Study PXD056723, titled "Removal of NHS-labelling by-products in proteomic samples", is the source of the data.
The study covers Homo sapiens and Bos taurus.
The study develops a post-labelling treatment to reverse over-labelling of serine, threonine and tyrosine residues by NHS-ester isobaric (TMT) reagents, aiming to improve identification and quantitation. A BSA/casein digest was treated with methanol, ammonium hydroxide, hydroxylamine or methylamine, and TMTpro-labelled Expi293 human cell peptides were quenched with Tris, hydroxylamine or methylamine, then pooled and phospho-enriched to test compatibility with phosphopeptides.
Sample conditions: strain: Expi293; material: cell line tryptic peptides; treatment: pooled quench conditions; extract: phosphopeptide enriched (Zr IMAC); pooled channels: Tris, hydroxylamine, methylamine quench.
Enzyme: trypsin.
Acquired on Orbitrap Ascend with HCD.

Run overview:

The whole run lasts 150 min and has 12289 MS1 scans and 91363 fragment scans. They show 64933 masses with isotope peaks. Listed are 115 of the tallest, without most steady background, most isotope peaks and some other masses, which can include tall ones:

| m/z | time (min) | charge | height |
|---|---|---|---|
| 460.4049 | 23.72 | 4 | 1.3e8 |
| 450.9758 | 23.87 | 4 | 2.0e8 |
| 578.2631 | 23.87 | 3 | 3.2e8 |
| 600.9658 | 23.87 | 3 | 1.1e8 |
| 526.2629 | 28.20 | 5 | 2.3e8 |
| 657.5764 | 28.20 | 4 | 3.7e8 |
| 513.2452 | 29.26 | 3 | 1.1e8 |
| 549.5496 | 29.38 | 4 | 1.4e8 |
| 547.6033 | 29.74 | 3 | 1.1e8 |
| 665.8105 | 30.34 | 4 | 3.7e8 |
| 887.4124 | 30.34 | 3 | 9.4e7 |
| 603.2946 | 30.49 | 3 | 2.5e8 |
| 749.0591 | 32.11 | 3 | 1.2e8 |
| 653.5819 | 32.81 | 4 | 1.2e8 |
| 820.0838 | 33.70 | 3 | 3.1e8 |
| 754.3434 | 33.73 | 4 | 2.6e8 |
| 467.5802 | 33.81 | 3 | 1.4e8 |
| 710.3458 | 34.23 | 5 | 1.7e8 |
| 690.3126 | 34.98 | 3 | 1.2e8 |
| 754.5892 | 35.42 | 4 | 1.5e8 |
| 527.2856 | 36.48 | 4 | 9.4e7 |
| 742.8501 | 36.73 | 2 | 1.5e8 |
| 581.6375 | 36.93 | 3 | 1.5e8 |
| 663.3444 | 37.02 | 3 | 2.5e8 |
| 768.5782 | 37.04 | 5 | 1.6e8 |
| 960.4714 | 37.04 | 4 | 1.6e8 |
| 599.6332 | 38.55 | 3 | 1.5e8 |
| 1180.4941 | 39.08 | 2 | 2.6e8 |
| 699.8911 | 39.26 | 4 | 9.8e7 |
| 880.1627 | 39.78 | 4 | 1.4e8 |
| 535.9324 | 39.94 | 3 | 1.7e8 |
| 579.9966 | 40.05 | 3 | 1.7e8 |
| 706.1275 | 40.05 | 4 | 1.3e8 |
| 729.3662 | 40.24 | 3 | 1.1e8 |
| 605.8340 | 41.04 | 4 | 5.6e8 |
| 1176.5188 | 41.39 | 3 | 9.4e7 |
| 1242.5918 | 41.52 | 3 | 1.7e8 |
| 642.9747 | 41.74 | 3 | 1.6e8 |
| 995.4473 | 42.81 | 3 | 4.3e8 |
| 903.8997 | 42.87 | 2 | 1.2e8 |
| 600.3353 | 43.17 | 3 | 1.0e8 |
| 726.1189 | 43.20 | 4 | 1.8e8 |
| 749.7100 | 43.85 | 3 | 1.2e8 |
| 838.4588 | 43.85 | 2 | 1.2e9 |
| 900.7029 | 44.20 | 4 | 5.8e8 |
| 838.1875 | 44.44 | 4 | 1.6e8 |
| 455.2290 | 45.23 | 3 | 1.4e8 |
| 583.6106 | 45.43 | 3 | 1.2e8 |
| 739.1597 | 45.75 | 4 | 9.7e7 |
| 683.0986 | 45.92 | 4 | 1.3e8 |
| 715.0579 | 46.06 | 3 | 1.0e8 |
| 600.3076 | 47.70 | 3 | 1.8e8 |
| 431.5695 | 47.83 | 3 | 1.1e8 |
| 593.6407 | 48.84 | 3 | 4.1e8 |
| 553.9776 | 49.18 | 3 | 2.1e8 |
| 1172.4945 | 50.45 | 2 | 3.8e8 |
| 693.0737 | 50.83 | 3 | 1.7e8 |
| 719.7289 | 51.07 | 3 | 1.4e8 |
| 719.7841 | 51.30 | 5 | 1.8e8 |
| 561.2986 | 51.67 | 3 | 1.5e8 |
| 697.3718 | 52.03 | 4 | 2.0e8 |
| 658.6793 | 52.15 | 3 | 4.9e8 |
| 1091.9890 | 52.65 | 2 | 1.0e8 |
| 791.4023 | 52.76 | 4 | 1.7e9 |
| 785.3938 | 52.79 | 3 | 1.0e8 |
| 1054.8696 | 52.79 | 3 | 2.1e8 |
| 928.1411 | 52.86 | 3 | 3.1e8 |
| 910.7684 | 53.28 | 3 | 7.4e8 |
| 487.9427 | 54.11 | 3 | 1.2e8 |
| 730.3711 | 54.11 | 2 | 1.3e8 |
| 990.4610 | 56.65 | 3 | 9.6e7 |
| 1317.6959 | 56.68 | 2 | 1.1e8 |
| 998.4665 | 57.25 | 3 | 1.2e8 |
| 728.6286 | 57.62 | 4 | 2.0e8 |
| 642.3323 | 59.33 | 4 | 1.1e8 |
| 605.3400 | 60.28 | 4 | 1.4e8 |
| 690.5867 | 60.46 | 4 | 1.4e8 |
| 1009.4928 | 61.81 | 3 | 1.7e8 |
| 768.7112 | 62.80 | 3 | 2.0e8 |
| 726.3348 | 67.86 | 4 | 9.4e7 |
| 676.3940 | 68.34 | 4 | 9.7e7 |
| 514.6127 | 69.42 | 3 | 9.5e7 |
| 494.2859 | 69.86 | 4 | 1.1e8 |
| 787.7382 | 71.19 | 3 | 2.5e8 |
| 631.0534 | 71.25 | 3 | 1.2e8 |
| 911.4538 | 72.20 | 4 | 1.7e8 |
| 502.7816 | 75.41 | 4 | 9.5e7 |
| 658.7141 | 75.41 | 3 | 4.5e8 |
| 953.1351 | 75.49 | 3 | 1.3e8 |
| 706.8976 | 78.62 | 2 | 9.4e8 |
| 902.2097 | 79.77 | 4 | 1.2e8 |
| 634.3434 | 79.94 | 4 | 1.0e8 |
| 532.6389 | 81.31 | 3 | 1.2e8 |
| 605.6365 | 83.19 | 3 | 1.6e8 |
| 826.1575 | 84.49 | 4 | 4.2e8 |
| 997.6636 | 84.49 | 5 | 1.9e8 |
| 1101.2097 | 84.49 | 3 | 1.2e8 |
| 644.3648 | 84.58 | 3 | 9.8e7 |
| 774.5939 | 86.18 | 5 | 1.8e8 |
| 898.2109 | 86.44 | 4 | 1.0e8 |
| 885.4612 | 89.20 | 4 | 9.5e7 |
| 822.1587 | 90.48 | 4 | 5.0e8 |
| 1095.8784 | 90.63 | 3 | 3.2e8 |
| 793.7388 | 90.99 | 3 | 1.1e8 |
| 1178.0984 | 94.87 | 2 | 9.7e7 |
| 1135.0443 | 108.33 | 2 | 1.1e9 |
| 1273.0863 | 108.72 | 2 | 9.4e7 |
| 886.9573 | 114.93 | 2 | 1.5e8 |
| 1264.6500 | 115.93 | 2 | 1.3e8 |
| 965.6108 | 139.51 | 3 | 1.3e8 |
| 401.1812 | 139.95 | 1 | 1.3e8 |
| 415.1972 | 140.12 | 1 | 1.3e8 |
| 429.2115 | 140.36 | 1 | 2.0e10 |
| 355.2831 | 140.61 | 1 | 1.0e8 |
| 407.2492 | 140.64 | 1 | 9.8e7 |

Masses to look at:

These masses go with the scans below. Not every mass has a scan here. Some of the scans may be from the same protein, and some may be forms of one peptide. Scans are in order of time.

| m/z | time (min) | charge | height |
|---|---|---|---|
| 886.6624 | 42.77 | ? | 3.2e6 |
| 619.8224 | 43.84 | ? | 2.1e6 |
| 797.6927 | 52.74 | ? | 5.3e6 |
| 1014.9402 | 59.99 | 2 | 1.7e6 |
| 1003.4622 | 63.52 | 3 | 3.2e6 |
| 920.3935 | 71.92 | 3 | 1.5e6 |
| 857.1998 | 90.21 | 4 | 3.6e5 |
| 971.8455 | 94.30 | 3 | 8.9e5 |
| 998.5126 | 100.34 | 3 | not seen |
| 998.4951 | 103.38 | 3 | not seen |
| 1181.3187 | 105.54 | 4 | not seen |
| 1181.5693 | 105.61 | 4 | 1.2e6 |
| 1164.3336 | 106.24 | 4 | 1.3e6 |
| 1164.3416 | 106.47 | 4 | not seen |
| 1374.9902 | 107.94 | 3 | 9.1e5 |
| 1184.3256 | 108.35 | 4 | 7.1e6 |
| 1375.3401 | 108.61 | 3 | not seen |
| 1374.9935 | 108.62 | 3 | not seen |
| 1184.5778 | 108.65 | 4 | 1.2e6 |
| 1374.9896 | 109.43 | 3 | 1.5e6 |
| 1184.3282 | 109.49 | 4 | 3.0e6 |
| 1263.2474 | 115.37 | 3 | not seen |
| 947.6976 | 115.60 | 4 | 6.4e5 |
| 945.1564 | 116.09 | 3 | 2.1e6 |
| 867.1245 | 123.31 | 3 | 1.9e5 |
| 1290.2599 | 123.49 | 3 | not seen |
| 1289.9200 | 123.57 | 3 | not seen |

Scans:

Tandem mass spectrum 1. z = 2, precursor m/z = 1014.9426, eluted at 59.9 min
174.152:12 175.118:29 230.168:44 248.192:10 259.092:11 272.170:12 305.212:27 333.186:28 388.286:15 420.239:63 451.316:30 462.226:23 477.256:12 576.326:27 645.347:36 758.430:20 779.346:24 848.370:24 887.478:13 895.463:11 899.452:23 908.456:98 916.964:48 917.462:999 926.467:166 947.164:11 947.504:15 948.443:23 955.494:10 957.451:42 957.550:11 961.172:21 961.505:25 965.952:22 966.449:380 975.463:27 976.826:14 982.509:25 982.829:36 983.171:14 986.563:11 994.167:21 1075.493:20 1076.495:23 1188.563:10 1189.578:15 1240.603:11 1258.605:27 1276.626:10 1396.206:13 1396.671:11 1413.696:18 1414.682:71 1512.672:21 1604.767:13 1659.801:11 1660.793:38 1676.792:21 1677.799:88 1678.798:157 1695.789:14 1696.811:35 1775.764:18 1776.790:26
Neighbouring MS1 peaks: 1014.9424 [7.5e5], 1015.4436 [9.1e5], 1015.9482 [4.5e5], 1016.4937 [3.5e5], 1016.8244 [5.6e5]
Proposed sequence: (tmtpro)-DGVS(ph)LGAVS(ph)STEEASR 95%
Peak identities: y1 = 175.118, cleaved tag = 305.212, y3 = 333.186, b1 = 420.239, y4 = 462.226, b2 = 477.256, b3 = 576.326, b4-H3PO4 = 645.347, b5-H3PO4 = 758.430, y7 = 779.346, y8-H3PO4 = 848.370, precursor-H3PO4^2 = 965.952, b7-H2O = 966.449, y11-H3PO4 = 1075.493, y11-H3PO4 iso1 = 1076.495, y12-H3PO4 = 1188.563

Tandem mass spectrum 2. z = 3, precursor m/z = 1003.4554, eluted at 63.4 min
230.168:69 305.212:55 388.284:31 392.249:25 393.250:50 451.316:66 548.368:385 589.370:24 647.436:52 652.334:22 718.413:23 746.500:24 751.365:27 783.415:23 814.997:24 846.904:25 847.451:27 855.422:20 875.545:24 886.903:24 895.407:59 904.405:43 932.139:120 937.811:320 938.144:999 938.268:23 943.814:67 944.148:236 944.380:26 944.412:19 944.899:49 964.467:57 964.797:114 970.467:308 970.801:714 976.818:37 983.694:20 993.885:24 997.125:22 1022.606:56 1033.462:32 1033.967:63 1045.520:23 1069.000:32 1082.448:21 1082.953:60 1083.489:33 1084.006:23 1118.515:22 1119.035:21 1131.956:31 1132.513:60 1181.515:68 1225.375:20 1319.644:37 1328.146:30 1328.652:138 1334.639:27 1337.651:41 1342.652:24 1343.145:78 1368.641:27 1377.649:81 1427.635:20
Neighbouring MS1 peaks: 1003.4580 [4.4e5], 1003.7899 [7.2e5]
Proposed sequence: (tmtpro)-SMHSMTHGVEEEEEGEEEVPK(tmtpro) 40%
Peak identities: cleaved tag = 305.212, b1 = 392.249, y1 = 451.316, y2 = 548.368, y3 = 647.436

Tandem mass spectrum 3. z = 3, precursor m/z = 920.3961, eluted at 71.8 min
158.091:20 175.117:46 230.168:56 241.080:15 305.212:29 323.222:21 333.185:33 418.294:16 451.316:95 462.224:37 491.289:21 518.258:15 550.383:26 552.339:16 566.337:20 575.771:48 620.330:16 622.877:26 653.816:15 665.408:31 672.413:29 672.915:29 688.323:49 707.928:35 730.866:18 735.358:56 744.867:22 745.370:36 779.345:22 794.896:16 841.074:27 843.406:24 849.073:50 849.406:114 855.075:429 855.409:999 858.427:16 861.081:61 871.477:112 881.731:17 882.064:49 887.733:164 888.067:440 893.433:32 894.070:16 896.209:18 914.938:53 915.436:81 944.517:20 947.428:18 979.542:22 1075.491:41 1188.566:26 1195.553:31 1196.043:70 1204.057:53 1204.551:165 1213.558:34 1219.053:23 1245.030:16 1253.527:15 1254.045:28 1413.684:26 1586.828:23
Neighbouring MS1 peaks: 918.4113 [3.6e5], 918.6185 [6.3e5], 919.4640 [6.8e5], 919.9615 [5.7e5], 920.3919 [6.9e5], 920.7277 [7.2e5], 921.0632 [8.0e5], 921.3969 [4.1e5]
Relative to scan 1, this peptide measures about 730.30 Da heavier. The peaks in common include scan 1's y1, y3, y4 and y7.
Proposed sequence: (tmtpro)-WEDGSRDGVS(ph)LGAVS(ph)STEEASR 90% or (tmtpro)-WEDGSRDGVS(ph)LGAVSS(ph)TEEASR 5%
Localization is not certain.
Peak identities under the best match: y1-NH3 = 158.091, y1 = 175.117, cleaved tag = 305.212, y3 = 333.185, y4 = 462.224, b1 = 491.289, b6^2 = 518.258, b7^2 = 575.771, b2 = 620.330, b9^2 = 653.816, b10-H3PO4^2 = 688.323, b3 = 735.358, b11-H3PO4^2 = 744.867, b11-H3PO4^2 iso1 = 745.370, y7 = 779.345, b14-H3PO4^2 = 858.427, precursor-H3PO4^3 = 887.733, precursor-H3PO4^3 iso1 = 888.067, y9-H3PO4 = 947.428, y11-H3PO4 = 1075.491, y12-H3PO4 = 1188.566

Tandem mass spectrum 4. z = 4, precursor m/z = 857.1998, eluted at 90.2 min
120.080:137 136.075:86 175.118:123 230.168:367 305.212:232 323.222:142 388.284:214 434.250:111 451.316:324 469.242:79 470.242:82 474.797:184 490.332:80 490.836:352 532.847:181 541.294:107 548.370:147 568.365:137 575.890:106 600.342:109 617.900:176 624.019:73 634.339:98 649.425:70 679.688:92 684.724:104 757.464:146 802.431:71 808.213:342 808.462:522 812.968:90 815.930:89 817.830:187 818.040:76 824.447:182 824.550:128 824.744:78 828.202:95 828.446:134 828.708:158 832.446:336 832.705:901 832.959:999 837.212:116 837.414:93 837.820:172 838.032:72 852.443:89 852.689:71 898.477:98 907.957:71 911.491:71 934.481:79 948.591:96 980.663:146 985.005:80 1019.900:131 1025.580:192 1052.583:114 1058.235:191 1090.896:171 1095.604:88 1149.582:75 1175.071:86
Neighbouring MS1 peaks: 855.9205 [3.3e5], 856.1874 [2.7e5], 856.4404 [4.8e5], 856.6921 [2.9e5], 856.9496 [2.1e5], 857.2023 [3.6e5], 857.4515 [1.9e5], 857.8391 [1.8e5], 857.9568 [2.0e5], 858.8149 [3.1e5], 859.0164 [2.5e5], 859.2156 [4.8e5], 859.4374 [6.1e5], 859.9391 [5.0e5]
Proposed sequence: (tmtpro)-K(tmtpro)VVEAVNS(ph)DS(ph)DSEFGIPK(tmtpro)K(tmtpro) 95%
Peak identities: imm F = 120.080, cleaved tag = 305.212, y1 = 451.316, y3^2 = 490.836, b4^2 = 532.847, b5^2 = 568.365, y5^2 = 575.890, b6^2 = 617.900, y6^2 = 649.425, y8^2 = 757.464, b9^2 = 815.930, precursor-H3PO4^4 = 832.705, precursor-H3PO4^4 iso1 = 832.959, precursor-H2O^4 = 852.689, y10^2 = 898.477, b11-H3PO4^2 = 907.957, y3 = 980.663

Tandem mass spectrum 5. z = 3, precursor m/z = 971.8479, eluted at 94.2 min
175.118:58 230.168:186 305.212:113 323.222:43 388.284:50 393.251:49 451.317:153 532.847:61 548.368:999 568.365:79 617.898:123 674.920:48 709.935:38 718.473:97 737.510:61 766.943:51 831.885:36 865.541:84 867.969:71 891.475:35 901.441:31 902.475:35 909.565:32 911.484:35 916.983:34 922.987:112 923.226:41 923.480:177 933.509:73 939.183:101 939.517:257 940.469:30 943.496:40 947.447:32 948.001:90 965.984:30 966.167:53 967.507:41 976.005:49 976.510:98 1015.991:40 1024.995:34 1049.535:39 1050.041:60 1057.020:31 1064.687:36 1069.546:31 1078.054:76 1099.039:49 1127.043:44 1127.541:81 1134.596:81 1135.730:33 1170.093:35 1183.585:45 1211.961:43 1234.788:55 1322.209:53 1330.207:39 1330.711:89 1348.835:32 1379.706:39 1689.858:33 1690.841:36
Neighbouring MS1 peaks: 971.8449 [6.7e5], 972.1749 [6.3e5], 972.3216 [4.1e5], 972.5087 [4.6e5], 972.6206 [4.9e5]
Relative to scan 4, the neutral mass is about 512.25 Da lighter. Shared peaks include scan 4's b4^2, b5^2, b6^2 and y1.
Proposed sequence: (tmtpro)-K(tmtpro)VVEAVNS(ph)DSDSEFGIPK(tmtpro) 90% or (tmtpro)-K(tmtpro)VVEAVNSDS(ph)DSEFGIPK(tmtpro) 5%
Localization is not certain.
Peak identities under the best match: cleaved tag = 305.212, y1 = 451.317, b4^2 = 532.847, y2 = 548.368, b5^2 = 568.365, b6^2 = 617.898, b7^2 = 674.920, y4 = 718.473, b1 = 737.510, b9-H3PO4^2 = 766.943, y5 = 865.541, b11-H3PO4^2 = 867.969, b12-H3PO4^2 = 911.484, precursor-H3PO4^3 = 939.183, precursor-H3PO4^3 iso1 = 939.517, precursor-NH3^3 = 966.167, b13-H3PO4^2 = 976.005, b13-H3PO4^2 iso1 = 976.510, b13-H2O^2 = 1015.991, b13^2 = 1024.995, b14-H3PO4^2 = 1049.535, b14-H3PO4^2 iso1 = 1050.041, b4 = 1064.687, b15-H3PO4^2 = 1078.054, b15^2 = 1127.043, b15^2 iso1 = 1127.541, b16-H3PO4^2 = 1134.596, b5 = 1135.730, b16^2 = 1183.585, b6 = 1234.788, b7 = 1348.835

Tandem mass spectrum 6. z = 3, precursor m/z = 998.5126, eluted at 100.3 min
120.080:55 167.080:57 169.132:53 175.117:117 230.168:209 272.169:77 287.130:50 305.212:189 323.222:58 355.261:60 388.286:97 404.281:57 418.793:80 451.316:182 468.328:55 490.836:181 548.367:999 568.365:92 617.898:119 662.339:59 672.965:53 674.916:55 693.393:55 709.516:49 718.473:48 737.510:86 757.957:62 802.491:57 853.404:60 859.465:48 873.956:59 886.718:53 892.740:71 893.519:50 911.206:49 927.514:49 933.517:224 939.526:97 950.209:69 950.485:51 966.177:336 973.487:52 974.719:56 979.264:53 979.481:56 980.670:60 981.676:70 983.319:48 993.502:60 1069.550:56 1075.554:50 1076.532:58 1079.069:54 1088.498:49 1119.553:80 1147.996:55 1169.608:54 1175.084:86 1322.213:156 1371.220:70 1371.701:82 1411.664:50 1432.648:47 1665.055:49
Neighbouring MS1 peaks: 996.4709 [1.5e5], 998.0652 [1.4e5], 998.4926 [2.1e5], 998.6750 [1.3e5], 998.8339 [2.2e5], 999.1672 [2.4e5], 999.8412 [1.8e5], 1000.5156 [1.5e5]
Proposed sequence: (tmtpro)-K(tmtpro)VVEAVNSDS(ph)DS(ph)EFGIPK(tmtpro) 45% or (tmtpro)-K(tmtpro)VVEAVNS(ph)DS(ph)DSEFGIPK(tmtpro) 25% or (tmtpro)-K(tmtpro)VVEAVNS(ph)DSDS(ph)EFGIPK(tmtpro) 15%
Localization is not certain.
Peak identities under the best match: imm F = 120.080, cleaved tag = 305.212, b2^2 = 418.793, y1 = 451.316, b3^2 = 468.328, y2 = 548.367, b5^2 = 568.365, b6^2 = 617.898, b7^2 = 674.916, a1 = 709.516, y4 = 718.473, b1 = 737.510

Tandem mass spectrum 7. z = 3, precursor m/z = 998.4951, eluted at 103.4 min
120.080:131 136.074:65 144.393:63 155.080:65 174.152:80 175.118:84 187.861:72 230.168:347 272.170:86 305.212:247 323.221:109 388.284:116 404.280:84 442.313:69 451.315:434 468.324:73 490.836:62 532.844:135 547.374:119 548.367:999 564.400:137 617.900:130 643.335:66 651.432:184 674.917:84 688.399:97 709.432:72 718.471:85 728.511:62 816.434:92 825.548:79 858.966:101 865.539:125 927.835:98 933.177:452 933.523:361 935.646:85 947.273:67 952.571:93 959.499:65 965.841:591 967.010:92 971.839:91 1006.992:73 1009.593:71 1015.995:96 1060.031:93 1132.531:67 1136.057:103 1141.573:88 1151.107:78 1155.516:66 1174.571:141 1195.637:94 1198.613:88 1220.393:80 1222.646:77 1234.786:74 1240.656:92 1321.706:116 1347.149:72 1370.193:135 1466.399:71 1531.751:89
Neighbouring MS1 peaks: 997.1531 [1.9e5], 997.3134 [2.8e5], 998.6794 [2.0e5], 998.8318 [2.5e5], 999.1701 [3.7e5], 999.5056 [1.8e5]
Against scan 5, the neutral mass is about 79.94 Da heavier. Recurring here: scan 5's b4^2, b6, b6^2, b7^2, y1, y2, y4 and y5.
Proposed sequence: (tmtpro)-K(tmtpro)VVEAVNS(ph)DS(ph)DSEFGIPK(tmtpro) 60% or (tmtpro)-K(tmtpro)VVEAVNS(ph)DSDS(ph)EFGIPK(tmtpro) 30% or (tmtpro)-K(tmtpro)VVEAVNSDS(ph)DS(ph)EFGIPK(tmtpro) 10%
Localization is not certain.
Peak identities under the best match: imm F = 120.080, cleaved tag = 305.212, y1 = 451.315, b3^2 = 468.324, b4^2 = 532.844, y2 = 548.367, b6^2 = 617.900, b7^2 = 674.917, b8-H3PO4^2 = 709.432, y4 = 718.471, y5 = 865.539, b3 = 935.646, precursor-H3PO4^3 = 965.841, b13-H3PO4^2 = 1015.995, b16-H3PO4^2 = 1174.571, b6 = 1234.786

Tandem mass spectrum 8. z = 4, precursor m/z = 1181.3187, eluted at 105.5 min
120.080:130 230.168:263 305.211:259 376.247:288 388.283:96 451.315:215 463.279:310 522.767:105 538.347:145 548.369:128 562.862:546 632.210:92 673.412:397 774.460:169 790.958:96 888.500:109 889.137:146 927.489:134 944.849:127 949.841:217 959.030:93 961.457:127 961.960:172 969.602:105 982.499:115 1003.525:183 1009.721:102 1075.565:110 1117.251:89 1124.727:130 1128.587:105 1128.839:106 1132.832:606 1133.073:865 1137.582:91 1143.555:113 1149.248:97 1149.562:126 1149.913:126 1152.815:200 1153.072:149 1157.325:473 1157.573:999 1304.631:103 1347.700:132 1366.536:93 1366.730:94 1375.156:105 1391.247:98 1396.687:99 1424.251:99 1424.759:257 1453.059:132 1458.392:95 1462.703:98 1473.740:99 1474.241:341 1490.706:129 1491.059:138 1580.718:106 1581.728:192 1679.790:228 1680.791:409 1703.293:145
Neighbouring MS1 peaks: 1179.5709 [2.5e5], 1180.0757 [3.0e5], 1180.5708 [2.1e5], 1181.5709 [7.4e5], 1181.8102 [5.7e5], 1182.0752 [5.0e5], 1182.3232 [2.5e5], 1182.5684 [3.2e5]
Proposed sequence: (tmtpro)-ASPITNDGEDEFVPSDGLDK(tmtpro)DEY(ph)TFS(ph)PGK(tmtpro)SK(tmtpro) 35% or (tmtpro)-ASPITNDGEDEFVPS(ph)DGLDK(tmtpro)DEYTFS(ph)PGK(tmtpro)SK(tmtpro) 25% or (tmtpro)-ASPITNDGEDEFVPSDGLDK(tmtpro)DEYT(ph)FS(ph)PGK(tmtpro)SK(tmtpro) 15% or (tmtpro)-ASPITNDGEDEFVPS(ph)DGLDK(tmtpro)DEY(ph)TFSPGK(tmtpro)SK(tmtpro) 5%
Localization is not certain.
Peak identities under the best match: imm F = 120.080, cleaved tag = 305.211, b1 = 376.247, y1 = 451.315, b2 = 463.279, y2 = 538.347, y5^2 = 562.862, b4 = 673.412, b5 = 774.460, b6 = 888.500, b7 = 1003.525, y5 = 1124.727, b12 = 1580.718, b12 iso1 = 1581.728, b13 = 1679.790, b13 iso1 = 1680.791

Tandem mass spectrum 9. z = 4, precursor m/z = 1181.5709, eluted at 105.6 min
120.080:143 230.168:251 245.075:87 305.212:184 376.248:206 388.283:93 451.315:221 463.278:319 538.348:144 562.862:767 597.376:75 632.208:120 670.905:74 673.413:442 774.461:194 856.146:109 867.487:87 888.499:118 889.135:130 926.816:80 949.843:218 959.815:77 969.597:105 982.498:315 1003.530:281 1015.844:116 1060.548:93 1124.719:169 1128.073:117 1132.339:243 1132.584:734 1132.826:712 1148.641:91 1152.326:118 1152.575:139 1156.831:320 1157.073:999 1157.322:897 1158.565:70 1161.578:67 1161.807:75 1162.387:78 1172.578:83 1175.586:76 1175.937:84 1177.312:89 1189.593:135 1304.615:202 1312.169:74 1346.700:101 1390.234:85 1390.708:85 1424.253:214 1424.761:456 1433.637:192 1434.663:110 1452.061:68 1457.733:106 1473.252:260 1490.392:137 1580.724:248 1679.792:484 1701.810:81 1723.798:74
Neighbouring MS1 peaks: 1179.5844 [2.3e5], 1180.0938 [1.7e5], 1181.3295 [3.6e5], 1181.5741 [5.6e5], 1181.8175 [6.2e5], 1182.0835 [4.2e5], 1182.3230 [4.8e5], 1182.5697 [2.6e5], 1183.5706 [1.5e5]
Proposed sequence: (tmtpro)-ASPITNDGEDEFVPS(ph)DGLDK(tmtpro)DEYTFS(ph)PGK(tmtpro)SK(tmtpro) at M+1 65% or (tmtpro)-ASPITNDGEDEFVPSDGLDK(tmtpro)DEY(ph)TFS(ph)PGK(tmtpro)SK(tmtpro) at M+1 15% or (tmtpro)-ASPITNDGEDEFVPSDGLDK(tmtpro)DEYT(ph)FS(ph)PGK(tmtpro)SK(tmtpro) at M+1 15%
Localization is not certain.
Peak identities under the best match: imm F = 120.080, internal ED = 245.075, cleaved tag = 305.212, b1 = 376.248, y1 = 451.315, b2 = 463.278, y2 = 538.348, y5^2 = 562.862, y6-H3PO4^2 = 597.376, y7-H3PO4^2 = 670.905, b4 = 673.413, b5 = 774.461, y10-H3PO4^2 = 867.487, b6 = 888.499, b7 = 1003.530, b8 = 1060.548, y5 = 1124.719, precursor-H3PO4^4 = 1156.831, precursor-H3PO4^4 iso1 = 1157.073, precursor-H3PO4^4 iso2 = 1157.322, b9 = 1189.593, b10 = 1304.615, y18-H3PO4^2 = 1473.252, b12 = 1580.724, b13 = 1679.792

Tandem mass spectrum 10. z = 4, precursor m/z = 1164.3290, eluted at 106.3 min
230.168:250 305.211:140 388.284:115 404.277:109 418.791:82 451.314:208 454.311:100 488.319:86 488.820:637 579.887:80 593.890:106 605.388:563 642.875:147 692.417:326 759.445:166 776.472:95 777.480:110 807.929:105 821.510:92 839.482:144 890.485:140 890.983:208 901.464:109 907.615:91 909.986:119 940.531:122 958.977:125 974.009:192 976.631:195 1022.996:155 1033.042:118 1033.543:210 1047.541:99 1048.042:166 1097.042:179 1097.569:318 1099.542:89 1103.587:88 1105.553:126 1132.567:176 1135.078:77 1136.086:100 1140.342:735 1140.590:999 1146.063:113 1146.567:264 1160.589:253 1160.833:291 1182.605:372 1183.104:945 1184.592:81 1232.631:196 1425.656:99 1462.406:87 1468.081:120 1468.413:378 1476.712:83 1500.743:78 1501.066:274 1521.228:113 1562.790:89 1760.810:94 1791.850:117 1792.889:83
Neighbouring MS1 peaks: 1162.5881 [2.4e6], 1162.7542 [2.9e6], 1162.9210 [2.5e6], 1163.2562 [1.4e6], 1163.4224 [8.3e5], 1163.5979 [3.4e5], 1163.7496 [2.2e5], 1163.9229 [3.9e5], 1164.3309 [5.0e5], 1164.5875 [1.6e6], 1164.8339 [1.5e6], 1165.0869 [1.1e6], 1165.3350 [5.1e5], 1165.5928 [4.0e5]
Proposed sequence: (tmtpro)-VK(tmtpro)AS(ph)PITNDGEDEFVPSDGLDK(tmtpro)DEYTFSPGK(tmtpro) 99%
Peak identities: cleaved tag = 305.211, b1 = 404.277, b2^2 = 418.791, y1 = 451.314, b3^2 = 454.311, b4-H3PO4^2 = 488.820, b6-H3PO4^2 = 593.890, y3 = 605.388, b6^2 = 642.875, y4 = 692.417, b9^2 = 807.929, y5 = 839.482, y10^2 = 890.485, y10^2 iso1 = 890.983, b3 = 907.615, y6 = 940.531, b13-H3PO4^2 = 974.009, b4-H3PO4 = 976.631, b13^2 = 1022.996, y13^2 = 1033.042, y13^2 iso1 = 1033.543, b14-H3PO4^2 = 1047.541, b14-H3PO4^2 iso1 = 1048.042, y7 = 1103.587, b15^2 = 1146.063, b15^2 iso1 = 1146.567, y16^2 = 1182.605, y16^2 iso1 = 1183.104, b24^3 = 1184.592, y8 = 1232.631

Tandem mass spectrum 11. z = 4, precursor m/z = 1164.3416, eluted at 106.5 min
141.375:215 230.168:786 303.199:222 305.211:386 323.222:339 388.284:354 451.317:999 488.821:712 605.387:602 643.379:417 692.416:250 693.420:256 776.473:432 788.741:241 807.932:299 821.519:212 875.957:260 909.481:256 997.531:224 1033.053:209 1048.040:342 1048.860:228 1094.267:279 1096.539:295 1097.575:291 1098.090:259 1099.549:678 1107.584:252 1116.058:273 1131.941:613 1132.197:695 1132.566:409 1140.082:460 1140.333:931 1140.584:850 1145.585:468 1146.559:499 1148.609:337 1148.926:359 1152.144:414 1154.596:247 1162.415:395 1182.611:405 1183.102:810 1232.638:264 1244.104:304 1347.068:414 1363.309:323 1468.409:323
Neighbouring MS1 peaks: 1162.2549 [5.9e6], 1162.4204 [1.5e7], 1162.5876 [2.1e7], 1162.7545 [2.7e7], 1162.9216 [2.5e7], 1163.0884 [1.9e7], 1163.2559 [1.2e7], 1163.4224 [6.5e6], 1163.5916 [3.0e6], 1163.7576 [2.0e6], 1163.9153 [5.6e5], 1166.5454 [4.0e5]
Same precursor as scan 10 and at about the same time. Shared peaks include that scan's b9^2, y1, y3, y4, y8, y13^2 and y16^2.
Proposed sequence: (tmtpro)-VK(tmtpro)AS(ph)PITNDGEDEFVPSDGLDK(tmtpro)DEYTFSPGK(tmtpro) 90%
Peak identities: y3^2 = 303.199, cleaved tag = 305.211, y1 = 451.317, b4-H3PO4^2 = 488.821, y3 = 605.387, y4 = 692.416, y16^3 = 788.741, b9^2 = 807.932, b12-H3PO4^2 = 909.481, y13^2 = 1033.053, b14^2 = 1096.539, y16^2 = 1182.611, y16^2 iso1 = 1183.102, y8 = 1232.638

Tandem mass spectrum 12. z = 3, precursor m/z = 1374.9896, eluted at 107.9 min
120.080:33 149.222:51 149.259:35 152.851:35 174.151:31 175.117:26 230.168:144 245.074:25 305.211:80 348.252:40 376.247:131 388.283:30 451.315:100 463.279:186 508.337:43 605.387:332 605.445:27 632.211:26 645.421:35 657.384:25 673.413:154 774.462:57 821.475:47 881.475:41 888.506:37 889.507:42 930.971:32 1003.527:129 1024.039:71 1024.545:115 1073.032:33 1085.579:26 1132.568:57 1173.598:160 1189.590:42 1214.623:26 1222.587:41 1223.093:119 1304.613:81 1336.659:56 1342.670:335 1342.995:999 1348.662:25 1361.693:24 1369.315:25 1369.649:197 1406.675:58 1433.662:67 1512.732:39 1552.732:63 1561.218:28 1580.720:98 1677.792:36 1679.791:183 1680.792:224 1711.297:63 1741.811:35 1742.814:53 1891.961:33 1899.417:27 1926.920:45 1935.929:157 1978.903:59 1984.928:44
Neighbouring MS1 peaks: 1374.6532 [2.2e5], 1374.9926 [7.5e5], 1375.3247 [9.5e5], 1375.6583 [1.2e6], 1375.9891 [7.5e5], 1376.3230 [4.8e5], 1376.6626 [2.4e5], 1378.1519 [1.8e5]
Proposed sequence: (tmtpro)-ASPITNDGEDEFVPSDGLDK(tmtpro)DEYTFS(ph)PGK(tmtpro) 98%
Peak identities: imm F = 120.080, internal ED = 245.074, cleaved tag = 305.211, a1 = 348.252, b1 = 376.247, y1 = 451.315, b2 = 463.279, y2 = 508.337, y3 = 605.387, a4 = 645.421, b4 = 673.413, b5 = 774.462, y5-H3PO4 = 821.475, y10-H3PO4^2 = 881.475, b6 = 888.506, b6 iso1 = 889.507, b7 = 1003.527, y13-H3PO4^2 = 1024.039, y13-H3PO4^2 iso1 = 1024.545, y13^2 = 1073.032, y7-H3PO4 = 1085.579, y16-H3PO4^2 = 1173.598, b9 = 1189.590, y8-H3PO4 = 1214.623, y16^2 = 1222.587, b10 = 1304.613, y18-H2O^2 = 1336.659, b20^2 = 1348.662, precursor-NH3^3 = 1369.315, b11 = 1433.662, a12 = 1552.732, b12 = 1580.720, b13 = 1679.791, b13 iso1 = 1680.792, b16 = 1978.903

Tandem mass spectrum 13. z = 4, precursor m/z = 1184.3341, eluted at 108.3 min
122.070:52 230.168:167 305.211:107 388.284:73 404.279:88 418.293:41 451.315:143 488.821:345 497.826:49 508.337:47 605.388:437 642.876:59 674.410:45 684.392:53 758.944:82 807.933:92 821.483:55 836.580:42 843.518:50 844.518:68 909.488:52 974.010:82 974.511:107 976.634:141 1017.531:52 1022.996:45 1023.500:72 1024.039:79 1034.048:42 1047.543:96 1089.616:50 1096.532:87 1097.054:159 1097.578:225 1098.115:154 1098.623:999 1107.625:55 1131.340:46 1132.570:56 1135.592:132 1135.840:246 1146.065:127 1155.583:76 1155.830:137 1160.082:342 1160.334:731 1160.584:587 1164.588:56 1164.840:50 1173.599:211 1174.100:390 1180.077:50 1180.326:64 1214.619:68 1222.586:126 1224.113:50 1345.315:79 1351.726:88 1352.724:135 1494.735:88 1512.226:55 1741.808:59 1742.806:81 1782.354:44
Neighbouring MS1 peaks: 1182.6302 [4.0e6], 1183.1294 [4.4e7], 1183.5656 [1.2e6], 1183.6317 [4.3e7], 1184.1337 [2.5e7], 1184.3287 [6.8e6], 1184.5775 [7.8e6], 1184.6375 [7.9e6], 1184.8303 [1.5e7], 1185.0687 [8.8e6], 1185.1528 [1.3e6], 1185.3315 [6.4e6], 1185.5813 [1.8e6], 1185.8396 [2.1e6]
Compared with scan 11, the neutral mass is about 79.97 Da heavier. Recurring here: scan 11's b9^2, b14^2, y1 and y3. Moved by the same mass, divided by the ion's charge: that scan's y16^2 to 1222.586.
Proposed sequence: (tmtpro)-VK(tmtpro)AS(ph)PITNDGEDEFVPSDGLDK(tmtpro)DEYTFS(ph)PGK(tmtpro) 98%
Peak identities: cleaved tag = 305.211, b1 = 404.279, y1 = 451.315, b4-H3PO4^2 = 488.821, y2 = 508.337, y3 = 605.388, b6^2 = 642.876, y4-H3PO4 = 674.410, b7-H2O^2 = 684.392, b9-H3PO4^2 = 758.944, b9^2 = 807.933, y5-H3PO4 = 821.483, b2 = 836.580, b12-H3PO4^2 = 909.488, b13-H3PO4^2 = 974.010, b13-H3PO4^2 iso1 = 974.511, b4-H3PO4 = 976.634, b13^2 = 1022.996, b13^2 iso1 = 1023.500, y13-H3PO4^2 = 1024.039, b14-H3PO4^2 = 1047.543, b14^2 = 1096.532, b15^2 = 1146.065, y16-H3PO4^2 = 1173.599, y16-H3PO4^2 iso1 = 1174.100, precursor-NH3^4 = 1180.077, precursor-NH3^4 iso1 = 1180.326, y8-H3PO4 = 1214.619, y16^2 = 1222.586

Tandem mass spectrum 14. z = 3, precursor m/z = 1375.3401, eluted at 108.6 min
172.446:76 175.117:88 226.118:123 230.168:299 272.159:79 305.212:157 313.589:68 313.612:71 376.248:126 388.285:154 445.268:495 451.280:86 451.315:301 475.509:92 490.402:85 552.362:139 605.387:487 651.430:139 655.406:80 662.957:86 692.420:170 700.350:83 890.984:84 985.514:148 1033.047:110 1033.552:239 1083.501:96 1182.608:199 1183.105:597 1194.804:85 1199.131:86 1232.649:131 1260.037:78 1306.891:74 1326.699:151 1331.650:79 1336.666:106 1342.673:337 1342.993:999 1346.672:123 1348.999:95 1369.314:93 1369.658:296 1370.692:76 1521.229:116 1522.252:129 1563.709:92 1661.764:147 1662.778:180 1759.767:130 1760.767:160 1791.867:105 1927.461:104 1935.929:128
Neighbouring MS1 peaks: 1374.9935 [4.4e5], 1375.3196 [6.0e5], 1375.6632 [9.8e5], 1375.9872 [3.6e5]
Proposed sequence: (tmtpro)-AS(ph)PITNDGEDEFVPSDGLDK(tmtpro)DEYTFSPGK(tmtpro) at M+1 90%
Peak identities: cleaved tag = 305.212, b1 = 376.248, b2-H3PO4 = 445.268, y1 = 451.315, y3 = 605.387, b4-H3PO4 = 655.406, y4 = 692.420, b7-H3PO4 = 985.514, y13^2 = 1033.047, y13^2 iso1 = 1033.552, b7 = 1083.501, y16^2 = 1182.608, y16^2 iso1 = 1183.105, y8 = 1232.649, precursor-NH3^3 = 1369.314, precursor-NH3^3 iso1 = 1369.658, b13-H3PO4 = 1661.764, b13-H3PO4 iso1 = 1662.778, b13 = 1759.767, b13 iso1 = 1760.767

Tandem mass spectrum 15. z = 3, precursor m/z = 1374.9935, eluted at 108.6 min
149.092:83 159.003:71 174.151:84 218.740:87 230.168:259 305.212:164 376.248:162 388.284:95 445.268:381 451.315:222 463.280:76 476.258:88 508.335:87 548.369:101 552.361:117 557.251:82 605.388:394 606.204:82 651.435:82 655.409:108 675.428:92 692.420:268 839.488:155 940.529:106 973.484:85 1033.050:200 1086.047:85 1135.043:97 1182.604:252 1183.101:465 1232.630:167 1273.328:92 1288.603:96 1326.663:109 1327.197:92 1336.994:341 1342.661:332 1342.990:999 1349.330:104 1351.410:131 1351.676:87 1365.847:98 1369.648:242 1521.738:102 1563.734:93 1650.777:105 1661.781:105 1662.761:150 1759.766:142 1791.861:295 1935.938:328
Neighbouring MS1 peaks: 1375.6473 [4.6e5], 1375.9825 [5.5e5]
Same precursor as scan 12. A modification may sit on another residue here, which would move the fragments between the two sites. The peaks in common include that scan's b1, y1, y2 and y3.
Proposed sequence: (tmtpro)-AS(ph)PITNDGEDEFVPSDGLDK(tmtpro)DEYTFSPGK(tmtpro) 80% or (tmtpro)-ASPIT(ph)NDGEDEFVPSDGLDK(tmtpro)DEYTFSPGK(tmtpro) 5%
Localization is not certain.
Peak identities under the best match: cleaved tag = 305.212, b1 = 376.248, b2-H3PO4 = 445.268, y1 = 451.315, y2 = 508.335, y3 = 605.388, b4-H3PO4 = 655.409, y4 = 692.420, y5 = 839.488, y6 = 940.529, y13^2 = 1033.050, y16^2 = 1182.604, y16^2 iso1 = 1183.101, y8 = 1232.630, b13-H3PO4 = 1661.781, b13 = 1759.766

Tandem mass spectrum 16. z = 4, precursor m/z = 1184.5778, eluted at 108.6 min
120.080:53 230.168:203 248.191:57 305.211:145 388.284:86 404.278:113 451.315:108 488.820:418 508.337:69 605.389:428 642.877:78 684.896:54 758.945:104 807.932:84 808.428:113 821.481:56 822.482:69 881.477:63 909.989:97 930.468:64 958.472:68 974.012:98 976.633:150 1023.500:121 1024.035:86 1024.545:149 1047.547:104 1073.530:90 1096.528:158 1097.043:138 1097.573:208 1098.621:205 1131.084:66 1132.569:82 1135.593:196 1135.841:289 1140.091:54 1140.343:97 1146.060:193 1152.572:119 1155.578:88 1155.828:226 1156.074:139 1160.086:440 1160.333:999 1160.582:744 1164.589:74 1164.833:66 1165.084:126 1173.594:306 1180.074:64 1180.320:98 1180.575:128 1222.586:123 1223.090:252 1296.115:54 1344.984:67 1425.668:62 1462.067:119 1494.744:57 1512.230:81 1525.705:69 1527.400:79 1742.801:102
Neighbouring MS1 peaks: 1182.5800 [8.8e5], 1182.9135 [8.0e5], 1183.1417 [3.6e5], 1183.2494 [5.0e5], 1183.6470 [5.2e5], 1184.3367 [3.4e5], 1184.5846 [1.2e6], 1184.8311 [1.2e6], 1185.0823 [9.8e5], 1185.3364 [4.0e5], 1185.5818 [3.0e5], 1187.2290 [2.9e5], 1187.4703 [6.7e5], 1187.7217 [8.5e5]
Proposed sequence: (tmtpro)-VK(tmtpro)AS(ph)PITNDGEDEFVPSDGLDK(tmtpro)DEYTFS(ph)PGK(tmtpro) at M+1 90%
Peak identities: imm F = 120.080, cleaved tag = 305.211, b1 = 404.278, y1 = 451.315, b4-H3PO4^2 = 488.820, y2 = 508.337, y3 = 605.389, b6^2 = 642.877, b9-H3PO4^2 = 758.945, b9^2 = 807.932, b9^2 iso1 = 808.428, y5-H3PO4 = 821.481, y5-H3PO4 iso1 = 822.482, y10-H3PO4^2 = 881.477, y10^2 = 930.468, b12^2 = 958.472, b13-H3PO4^2 = 974.012, b4-H3PO4 = 976.633, y13-H3PO4^2 = 1024.035, y13-H3PO4^2 iso1 = 1024.545, b14-H3PO4^2 = 1047.547, b14^2 = 1096.528, b15^2 = 1146.060, y16-H3PO4^2 = 1173.594, precursor-NH3^4 = 1180.074, precursor-NH3^4 iso1 = 1180.320, precursor-NH3^4 iso2 = 1180.575, y16^2 = 1222.586, y16^2 iso1 = 1223.090

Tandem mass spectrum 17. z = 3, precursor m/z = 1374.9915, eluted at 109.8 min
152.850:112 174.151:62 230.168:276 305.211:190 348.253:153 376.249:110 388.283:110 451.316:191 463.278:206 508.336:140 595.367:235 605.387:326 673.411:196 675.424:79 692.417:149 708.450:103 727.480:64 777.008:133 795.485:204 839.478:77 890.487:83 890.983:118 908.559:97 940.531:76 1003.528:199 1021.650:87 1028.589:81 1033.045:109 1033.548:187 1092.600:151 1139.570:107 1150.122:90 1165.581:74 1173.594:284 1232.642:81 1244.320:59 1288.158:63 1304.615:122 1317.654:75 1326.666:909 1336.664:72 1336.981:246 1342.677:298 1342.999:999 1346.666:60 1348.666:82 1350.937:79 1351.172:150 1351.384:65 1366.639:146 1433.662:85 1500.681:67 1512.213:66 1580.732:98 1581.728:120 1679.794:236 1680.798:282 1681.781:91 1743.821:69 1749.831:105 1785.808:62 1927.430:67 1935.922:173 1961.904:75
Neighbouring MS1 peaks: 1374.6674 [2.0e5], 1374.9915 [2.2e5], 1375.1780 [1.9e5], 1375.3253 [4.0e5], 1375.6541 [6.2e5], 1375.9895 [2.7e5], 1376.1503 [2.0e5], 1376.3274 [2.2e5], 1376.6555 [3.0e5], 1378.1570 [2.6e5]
Same precursor as scan 12, but 2 min later. A modification may sit on another residue here, which would move the fragments between the two sites. The peaks in common include scan 12's b7, b10, b11, b12, b13, y1, y2 and y3.
Proposed sequence: (tmtpro)-ASPITNDGEDEFVPS(ph)DGLDK(tmtpro)DEYTFSPGK(tmtpro) 99%
Peak identities: cleaved tag = 305.211, a1 = 348.253, b1 = 376.249, y1 = 451.316, b2 = 463.278, y2 = 508.336, y3 = 605.387, b4 = 673.411, y4 = 692.417, y5 = 839.478, y10^2 = 890.487, y10^2 iso1 = 890.983, y6 = 940.531, b7 = 1003.528, y13^2 = 1033.045, y13^2 iso1 = 1033.548, y16-H3PO4^2 = 1173.594, y8 = 1232.642, b10 = 1304.615, y18-H2O^2 = 1336.664, b11 = 1433.662, b12 = 1580.732, b12 iso1 = 1581.728, b13 = 1679.794, b13 iso1 = 1680.798

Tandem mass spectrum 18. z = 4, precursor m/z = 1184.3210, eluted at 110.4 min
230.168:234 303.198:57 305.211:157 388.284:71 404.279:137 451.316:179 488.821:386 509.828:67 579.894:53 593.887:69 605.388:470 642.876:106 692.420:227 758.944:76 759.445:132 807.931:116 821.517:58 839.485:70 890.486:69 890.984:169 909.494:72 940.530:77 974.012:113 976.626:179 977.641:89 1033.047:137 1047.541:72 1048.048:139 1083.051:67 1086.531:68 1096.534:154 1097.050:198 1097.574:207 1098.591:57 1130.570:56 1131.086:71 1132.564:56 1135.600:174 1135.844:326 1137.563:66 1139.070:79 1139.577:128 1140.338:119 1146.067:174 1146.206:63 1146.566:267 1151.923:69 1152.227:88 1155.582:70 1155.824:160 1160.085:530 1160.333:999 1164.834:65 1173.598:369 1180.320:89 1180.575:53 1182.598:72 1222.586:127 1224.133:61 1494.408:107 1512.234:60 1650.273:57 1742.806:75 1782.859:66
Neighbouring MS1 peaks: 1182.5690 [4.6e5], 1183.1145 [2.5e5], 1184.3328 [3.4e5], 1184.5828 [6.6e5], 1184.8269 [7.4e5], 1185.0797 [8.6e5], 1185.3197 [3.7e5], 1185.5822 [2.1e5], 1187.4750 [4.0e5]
The same precursor as scan 13, but 2 min later. A modification may sit on another residue here, which would move the fragments between the two sites. Shared peaks include scan 13's b1, b6^2, b9^2, b14^2, b15^2, y1, y3 and y16^2.
Proposed sequence: (tmtpro)-VK(tmtpro)AS(ph)PITNDGEDEFVPS(ph)DGLDK(tmtpro)DEYTFSPGK(tmtpro) 98%
Peak identities: y3^2 = 303.198, cleaved tag = 305.211, b1 = 404.279, y1 = 451.316, b4-H3PO4^2 = 488.821, b6-H3PO4^2 = 593.887, y3 = 605.388, b6^2 = 642.876, y4 = 692.420, b9-H3PO4^2 = 758.944, b9-H3PO4^2 iso1 = 759.445, b9^2 = 807.931, y5 = 839.485, y10^2 = 890.486, b12-H3PO4^2 = 909.494, y6 = 940.530, b13-H3PO4^2 = 974.012, b4-H3PO4 = 976.626, y13^2 = 1033.047, b14-H3PO4^2 = 1047.541, b14-H3PO4^2 iso1 = 1048.048, b14^2 = 1096.534, b15^2 = 1146.067, b15^2 iso1 = 1146.566, y16-H3PO4^2 = 1173.598, y16^2 = 1222.586

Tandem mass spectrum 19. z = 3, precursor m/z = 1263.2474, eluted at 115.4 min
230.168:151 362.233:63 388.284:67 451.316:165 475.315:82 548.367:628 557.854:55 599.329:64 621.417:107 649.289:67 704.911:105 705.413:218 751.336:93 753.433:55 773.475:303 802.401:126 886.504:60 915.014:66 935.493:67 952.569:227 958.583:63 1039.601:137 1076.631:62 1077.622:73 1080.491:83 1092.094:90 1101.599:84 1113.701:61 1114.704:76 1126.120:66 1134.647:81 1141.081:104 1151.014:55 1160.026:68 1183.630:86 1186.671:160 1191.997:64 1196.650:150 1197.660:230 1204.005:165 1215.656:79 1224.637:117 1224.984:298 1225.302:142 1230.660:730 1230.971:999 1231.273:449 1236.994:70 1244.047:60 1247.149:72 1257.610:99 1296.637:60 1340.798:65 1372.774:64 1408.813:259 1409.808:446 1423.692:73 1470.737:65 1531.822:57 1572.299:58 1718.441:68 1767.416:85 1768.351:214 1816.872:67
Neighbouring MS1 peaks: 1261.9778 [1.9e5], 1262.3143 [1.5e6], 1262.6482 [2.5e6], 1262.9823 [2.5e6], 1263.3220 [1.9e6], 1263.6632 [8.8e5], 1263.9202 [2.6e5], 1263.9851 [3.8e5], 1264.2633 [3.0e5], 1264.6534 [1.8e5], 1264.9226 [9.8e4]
Proposed sequence: (tmtpro)-SEDDSAK(tmtpro)FDS(ph)NEEDSASVFSPSFGLK(tmtpro) 60% or (tmtpro)-SEDDS(ph)AK(tmtpro)FDSNEEDSASVFSPSFGLK(tmtpro) 15% or (tmtpro)-SEDDSAK(tmtpro)FDSNEEDS(ph)ASVFSPSFGLK(tmtpro) 10%
Localization is not certain.
Peak identities under the best match: y1 = 451.316, y3 = 621.417, b4 = 751.336, b9^2 = 802.401, y6 = 952.569, y7 = 1039.601, b14-H3PO4^2 = 1080.491, y8 = 1186.671, y10 = 1372.774

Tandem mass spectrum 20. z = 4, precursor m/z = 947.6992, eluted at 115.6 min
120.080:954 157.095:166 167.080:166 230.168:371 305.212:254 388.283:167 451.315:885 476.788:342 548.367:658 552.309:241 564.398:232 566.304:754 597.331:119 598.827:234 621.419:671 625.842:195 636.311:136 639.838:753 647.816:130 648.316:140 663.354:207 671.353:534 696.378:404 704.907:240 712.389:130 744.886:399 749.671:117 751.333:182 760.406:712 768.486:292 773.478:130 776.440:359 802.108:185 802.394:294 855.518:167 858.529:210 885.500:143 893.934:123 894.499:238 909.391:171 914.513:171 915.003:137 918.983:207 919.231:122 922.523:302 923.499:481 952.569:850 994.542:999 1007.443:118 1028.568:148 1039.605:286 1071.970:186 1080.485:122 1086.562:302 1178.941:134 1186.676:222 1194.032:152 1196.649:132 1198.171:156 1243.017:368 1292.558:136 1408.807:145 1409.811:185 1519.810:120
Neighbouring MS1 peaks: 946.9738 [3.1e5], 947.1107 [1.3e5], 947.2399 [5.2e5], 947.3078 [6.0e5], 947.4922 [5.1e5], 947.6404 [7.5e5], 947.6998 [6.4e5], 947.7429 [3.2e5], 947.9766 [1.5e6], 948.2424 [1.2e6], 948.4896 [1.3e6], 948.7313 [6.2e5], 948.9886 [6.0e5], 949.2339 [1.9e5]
Proposed sequence: (tmtpro)-SEDDSAK(tmtpro)FDS(ph)NEEDSASVFSPSFGLK(tmtpro) 95%
Peak identities: imm F = 120.080, cleaved tag = 305.212, y1 = 451.315, y6^2 = 476.788, y2 = 564.398, y3 = 621.419, b3 = 636.311, b7^2 = 671.353, b8^2 = 744.886, b4 = 751.333, y4 = 768.486, b9^2 = 802.394, y5 = 855.518, b11-H3PO4^2 = 893.934, y6 = 952.569, b12^2 = 1007.443, y7 = 1039.605, b13^2 = 1071.970, b14-H3PO4^2 = 1080.485, y8 = 1186.676, b17-H2O^2 = 1243.017, b18-H2O^2 = 1292.558

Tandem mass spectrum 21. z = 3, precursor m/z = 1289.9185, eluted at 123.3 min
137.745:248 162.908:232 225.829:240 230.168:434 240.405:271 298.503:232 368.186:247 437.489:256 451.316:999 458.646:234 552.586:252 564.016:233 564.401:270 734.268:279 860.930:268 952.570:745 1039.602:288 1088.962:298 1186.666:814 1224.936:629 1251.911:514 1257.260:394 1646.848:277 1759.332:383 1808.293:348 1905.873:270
Proposed sequence: (tmtpro)-SEDDS(ph)AK(tmtpro)FDS(ph)NEEDSASVFSPSFGLK(tmtpro) 10% or (tmtpro)-SEDDS(ph)AK(tmtpro)FDSNEEDS(ph)ASVFSPSFGLK(tmtpro) 10% or (tmtpro)-S(ph)EDDS(ph)AK(tmtpro)FDSNEEDSASVFSPSFGLK(tmtpro) 10% or (tmtpro)-SEDDS(ph)AK(tmtpro)FDSNEEDSAS(ph)VFSPSFGLK(tmtpro) 5%
Localization is not certain.
Peak identities under the best match: y1 = 451.316, y2 = 564.401, y6 = 952.570, y7 = 1039.602, y8 = 1186.666, precursor-H3PO4^3 = 1257.260

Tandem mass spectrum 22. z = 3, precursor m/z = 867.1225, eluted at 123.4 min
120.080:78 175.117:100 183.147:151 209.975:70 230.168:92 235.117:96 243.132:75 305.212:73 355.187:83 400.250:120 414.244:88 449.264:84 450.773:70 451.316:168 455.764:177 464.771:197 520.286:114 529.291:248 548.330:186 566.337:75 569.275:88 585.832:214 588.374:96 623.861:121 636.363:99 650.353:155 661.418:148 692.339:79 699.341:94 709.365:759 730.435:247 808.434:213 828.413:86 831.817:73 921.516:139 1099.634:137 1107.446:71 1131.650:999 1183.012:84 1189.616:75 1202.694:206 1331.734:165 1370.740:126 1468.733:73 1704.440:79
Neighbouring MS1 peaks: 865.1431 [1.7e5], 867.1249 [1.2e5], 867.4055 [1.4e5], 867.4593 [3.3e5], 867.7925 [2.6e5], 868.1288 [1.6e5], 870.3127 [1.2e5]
Proposed sequence: (tmtpro)-GSVIS(ph)PTELEAPILVPHTAQR 99%
Peak identities: y1 = 175.117, internal PH = 235.117, internal EL = 243.132, cleaved tag = 305.212, y6^2 = 355.187, b2 = 449.264, b3 = 548.330, y10^2 = 566.337, b4 = 661.418, y6-NH3 = 692.339, y6 = 709.365, b5-H3PO4 = 730.435, y7 = 808.434, b5 = 828.413, y8 = 921.516, y10 = 1131.650, y11 = 1202.694, y12 = 1331.734, b11-H3PO4 = 1370.740, b11 = 1468.733

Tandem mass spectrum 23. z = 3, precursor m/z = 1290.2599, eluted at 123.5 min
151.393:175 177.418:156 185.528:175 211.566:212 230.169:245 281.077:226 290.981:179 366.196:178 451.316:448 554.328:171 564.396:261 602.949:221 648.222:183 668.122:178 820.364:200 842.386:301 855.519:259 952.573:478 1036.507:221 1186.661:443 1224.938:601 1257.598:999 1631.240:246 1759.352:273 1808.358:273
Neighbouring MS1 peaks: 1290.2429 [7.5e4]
Proposed sequence: (tmtpro)-SEDDS(ph)AK(tmtpro)FDSNEEDS(ph)ASVFSPSFGLK(tmtpro) at M+1 15% or (tmtpro)-S(ph)EDDSAK(tmtpro)FDSNEEDS(ph)ASVFSPSFGLK(tmtpro) at M+1 15% or (tmtpro)-SEDDS(ph)AK(tmtpro)FDSNEEDSAS(ph)VFSPSFGLK(tmtpro) at M+1 10% or (tmtpro)-SEDDS(ph)AK(tmtpro)FDS(ph)NEEDSASVFSPSFGLK(tmtpro) at M+1 10%
Localization is not certain.
Peak identities under the best match: y1 = 451.316, y2 = 564.396, b5-H3PO4 = 820.364, b9^2 = 842.386, y5 = 855.519, y6 = 952.573, y8 = 1186.661

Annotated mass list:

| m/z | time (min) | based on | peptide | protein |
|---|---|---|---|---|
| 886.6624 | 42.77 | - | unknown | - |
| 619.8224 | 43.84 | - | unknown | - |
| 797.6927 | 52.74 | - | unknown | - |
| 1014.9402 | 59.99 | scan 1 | (tmtpro)-DGVS(ph)LGAVS(ph)STEEASR | SMIM1 |
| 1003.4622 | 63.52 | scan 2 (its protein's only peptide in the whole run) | (tmtpro)-SMHSMTHGVEEEEEGEEEVPK(tmtpro) (only a guess) | FAM83B, if the peptide is right (rests on one peptide) |
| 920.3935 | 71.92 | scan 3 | (tmtpro)-WEDGSRDGVS(ph)LGAVS(ph)STEEASR (site uncertain) | SMIM1 |
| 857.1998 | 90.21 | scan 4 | (tmtpro)-K(tmtpro)VVEAVNS(ph)DS(ph)DSEFGIPK(tmtpro)K(tmtpro) | TOP2B |
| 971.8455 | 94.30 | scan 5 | (tmtpro)-K(tmtpro)VVEAVNS(ph)DSDSEFGIPK(tmtpro) (site uncertain) | TOP2B |
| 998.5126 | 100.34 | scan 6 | (tmtpro)-K(tmtpro)VVEAVNSDS(ph)DS(ph)EFGIPK(tmtpro) (site uncertain) | TOP2B |
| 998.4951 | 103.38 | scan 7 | (tmtpro)-K(tmtpro)VVEAVNS(ph)DS(ph)DSEFGIPK(tmtpro) (site uncertain) | TOP2B |
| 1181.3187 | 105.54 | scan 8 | (tmtpro)-ASPITNDGEDEFVPSDGLDK(tmtpro)DEY(ph)TFS(ph)PGK(tmtpro)SK(tmtpro) (site uncertain) | TOP2B |
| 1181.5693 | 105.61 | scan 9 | (tmtpro)-ASPITNDGEDEFVPS(ph)DGLDK(tmtpro)DEYTFS(ph)PGK(tmtpro)SK(tmtpro) at M+1 (site uncertain) | TOP2B |
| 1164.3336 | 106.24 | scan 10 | (tmtpro)-VK(tmtpro)AS(ph)PITNDGEDEFVPSDGLDK(tmtpro)DEYTFSPGK(tmtpro) | TOP2B |
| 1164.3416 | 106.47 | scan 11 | (tmtpro)-VK(tmtpro)AS(ph)PITNDGEDEFVPSDGLDK(tmtpro)DEYTFSPGK(tmtpro) | TOP2B |
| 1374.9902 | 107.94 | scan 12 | (tmtpro)-ASPITNDGEDEFVPSDGLDK(tmtpro)DEYTFS(ph)PGK(tmtpro) | TOP2B |
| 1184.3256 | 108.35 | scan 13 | (tmtpro)-VK(tmtpro)AS(ph)PITNDGEDEFVPSDGLDK(tmtpro)DEYTFS(ph)PGK(tmtpro) | TOP2B |
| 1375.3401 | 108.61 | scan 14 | (tmtpro)-AS(ph)PITNDGEDEFVPSDGLDK(tmtpro)DEYTFSPGK(tmtpro) at M+1 | TOP2B |
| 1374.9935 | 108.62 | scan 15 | (tmtpro)-AS(ph)PITNDGEDEFVPSDGLDK(tmtpro)DEYTFSPGK(tmtpro) (site uncertain) | TOP2B |
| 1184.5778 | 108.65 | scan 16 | (tmtpro)-VK(tmtpro)AS(ph)PITNDGEDEFVPSDGLDK(tmtpro)DEYTFS(ph)PGK(tmtpro) at M+1 | TOP2B |
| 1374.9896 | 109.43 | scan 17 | (tmtpro)-ASPITNDGEDEFVPS(ph)DGLDK(tmtpro)DEYTFSPGK(tmtpro) | TOP2B |
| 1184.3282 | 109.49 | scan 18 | (tmtpro)-VK(tmtpro)AS(ph)PITNDGEDEFVPS(ph)DGLDK(tmtpro)DEYTFSPGK(tmtpro) | TOP2B |
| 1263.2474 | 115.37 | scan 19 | (tmtpro)-SEDDSAK(tmtpro)FDS(ph)NEEDSASVFSPSFGLK(tmtpro) (site uncertain) | TOP2B |
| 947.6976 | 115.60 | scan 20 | (tmtpro)-SEDDSAK(tmtpro)FDS(ph)NEEDSASVFSPSFGLK(tmtpro) | TOP2B |
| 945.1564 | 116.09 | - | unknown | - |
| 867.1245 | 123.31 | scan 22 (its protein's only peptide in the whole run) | (tmtpro)-GSVIS(ph)PTELEAPILVPHTAQR | VPS52 (rests on one peptide) |
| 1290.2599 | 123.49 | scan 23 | (tmtpro)-SEDDS(ph)AK(tmtpro)FDSNEEDS(ph)ASVFSPSFGLK(tmtpro) at M+1 (only a guess) | TOP2B, if the peptide is right |
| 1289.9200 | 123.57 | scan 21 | (tmtpro)-SEDDS(ph)AK(tmtpro)FDS(ph)NEEDSASVFSPSFGLK(tmtpro) (only a guess) | TOP2B, if the peptide is right |

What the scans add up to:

- Scans 1 and 3: 2 peptides of Small integral membrane protein 1 (SMIM1, B2RUZ4). These scans cover residues 13-34 of its 78 residues.
- Scans 4, 5, 6, 7, 8, 9, 10, 11, 12, 13, 14, 15, 16, 17, 18, 19 and 20: 6 peptides of DNA topoisomerase 2-beta (TOP2B, Q02880). These scans cover residues 1397-1429, 1457-1482 and 1515-1533 of its 1626 residues. Scans 21 and 23 may belong here too.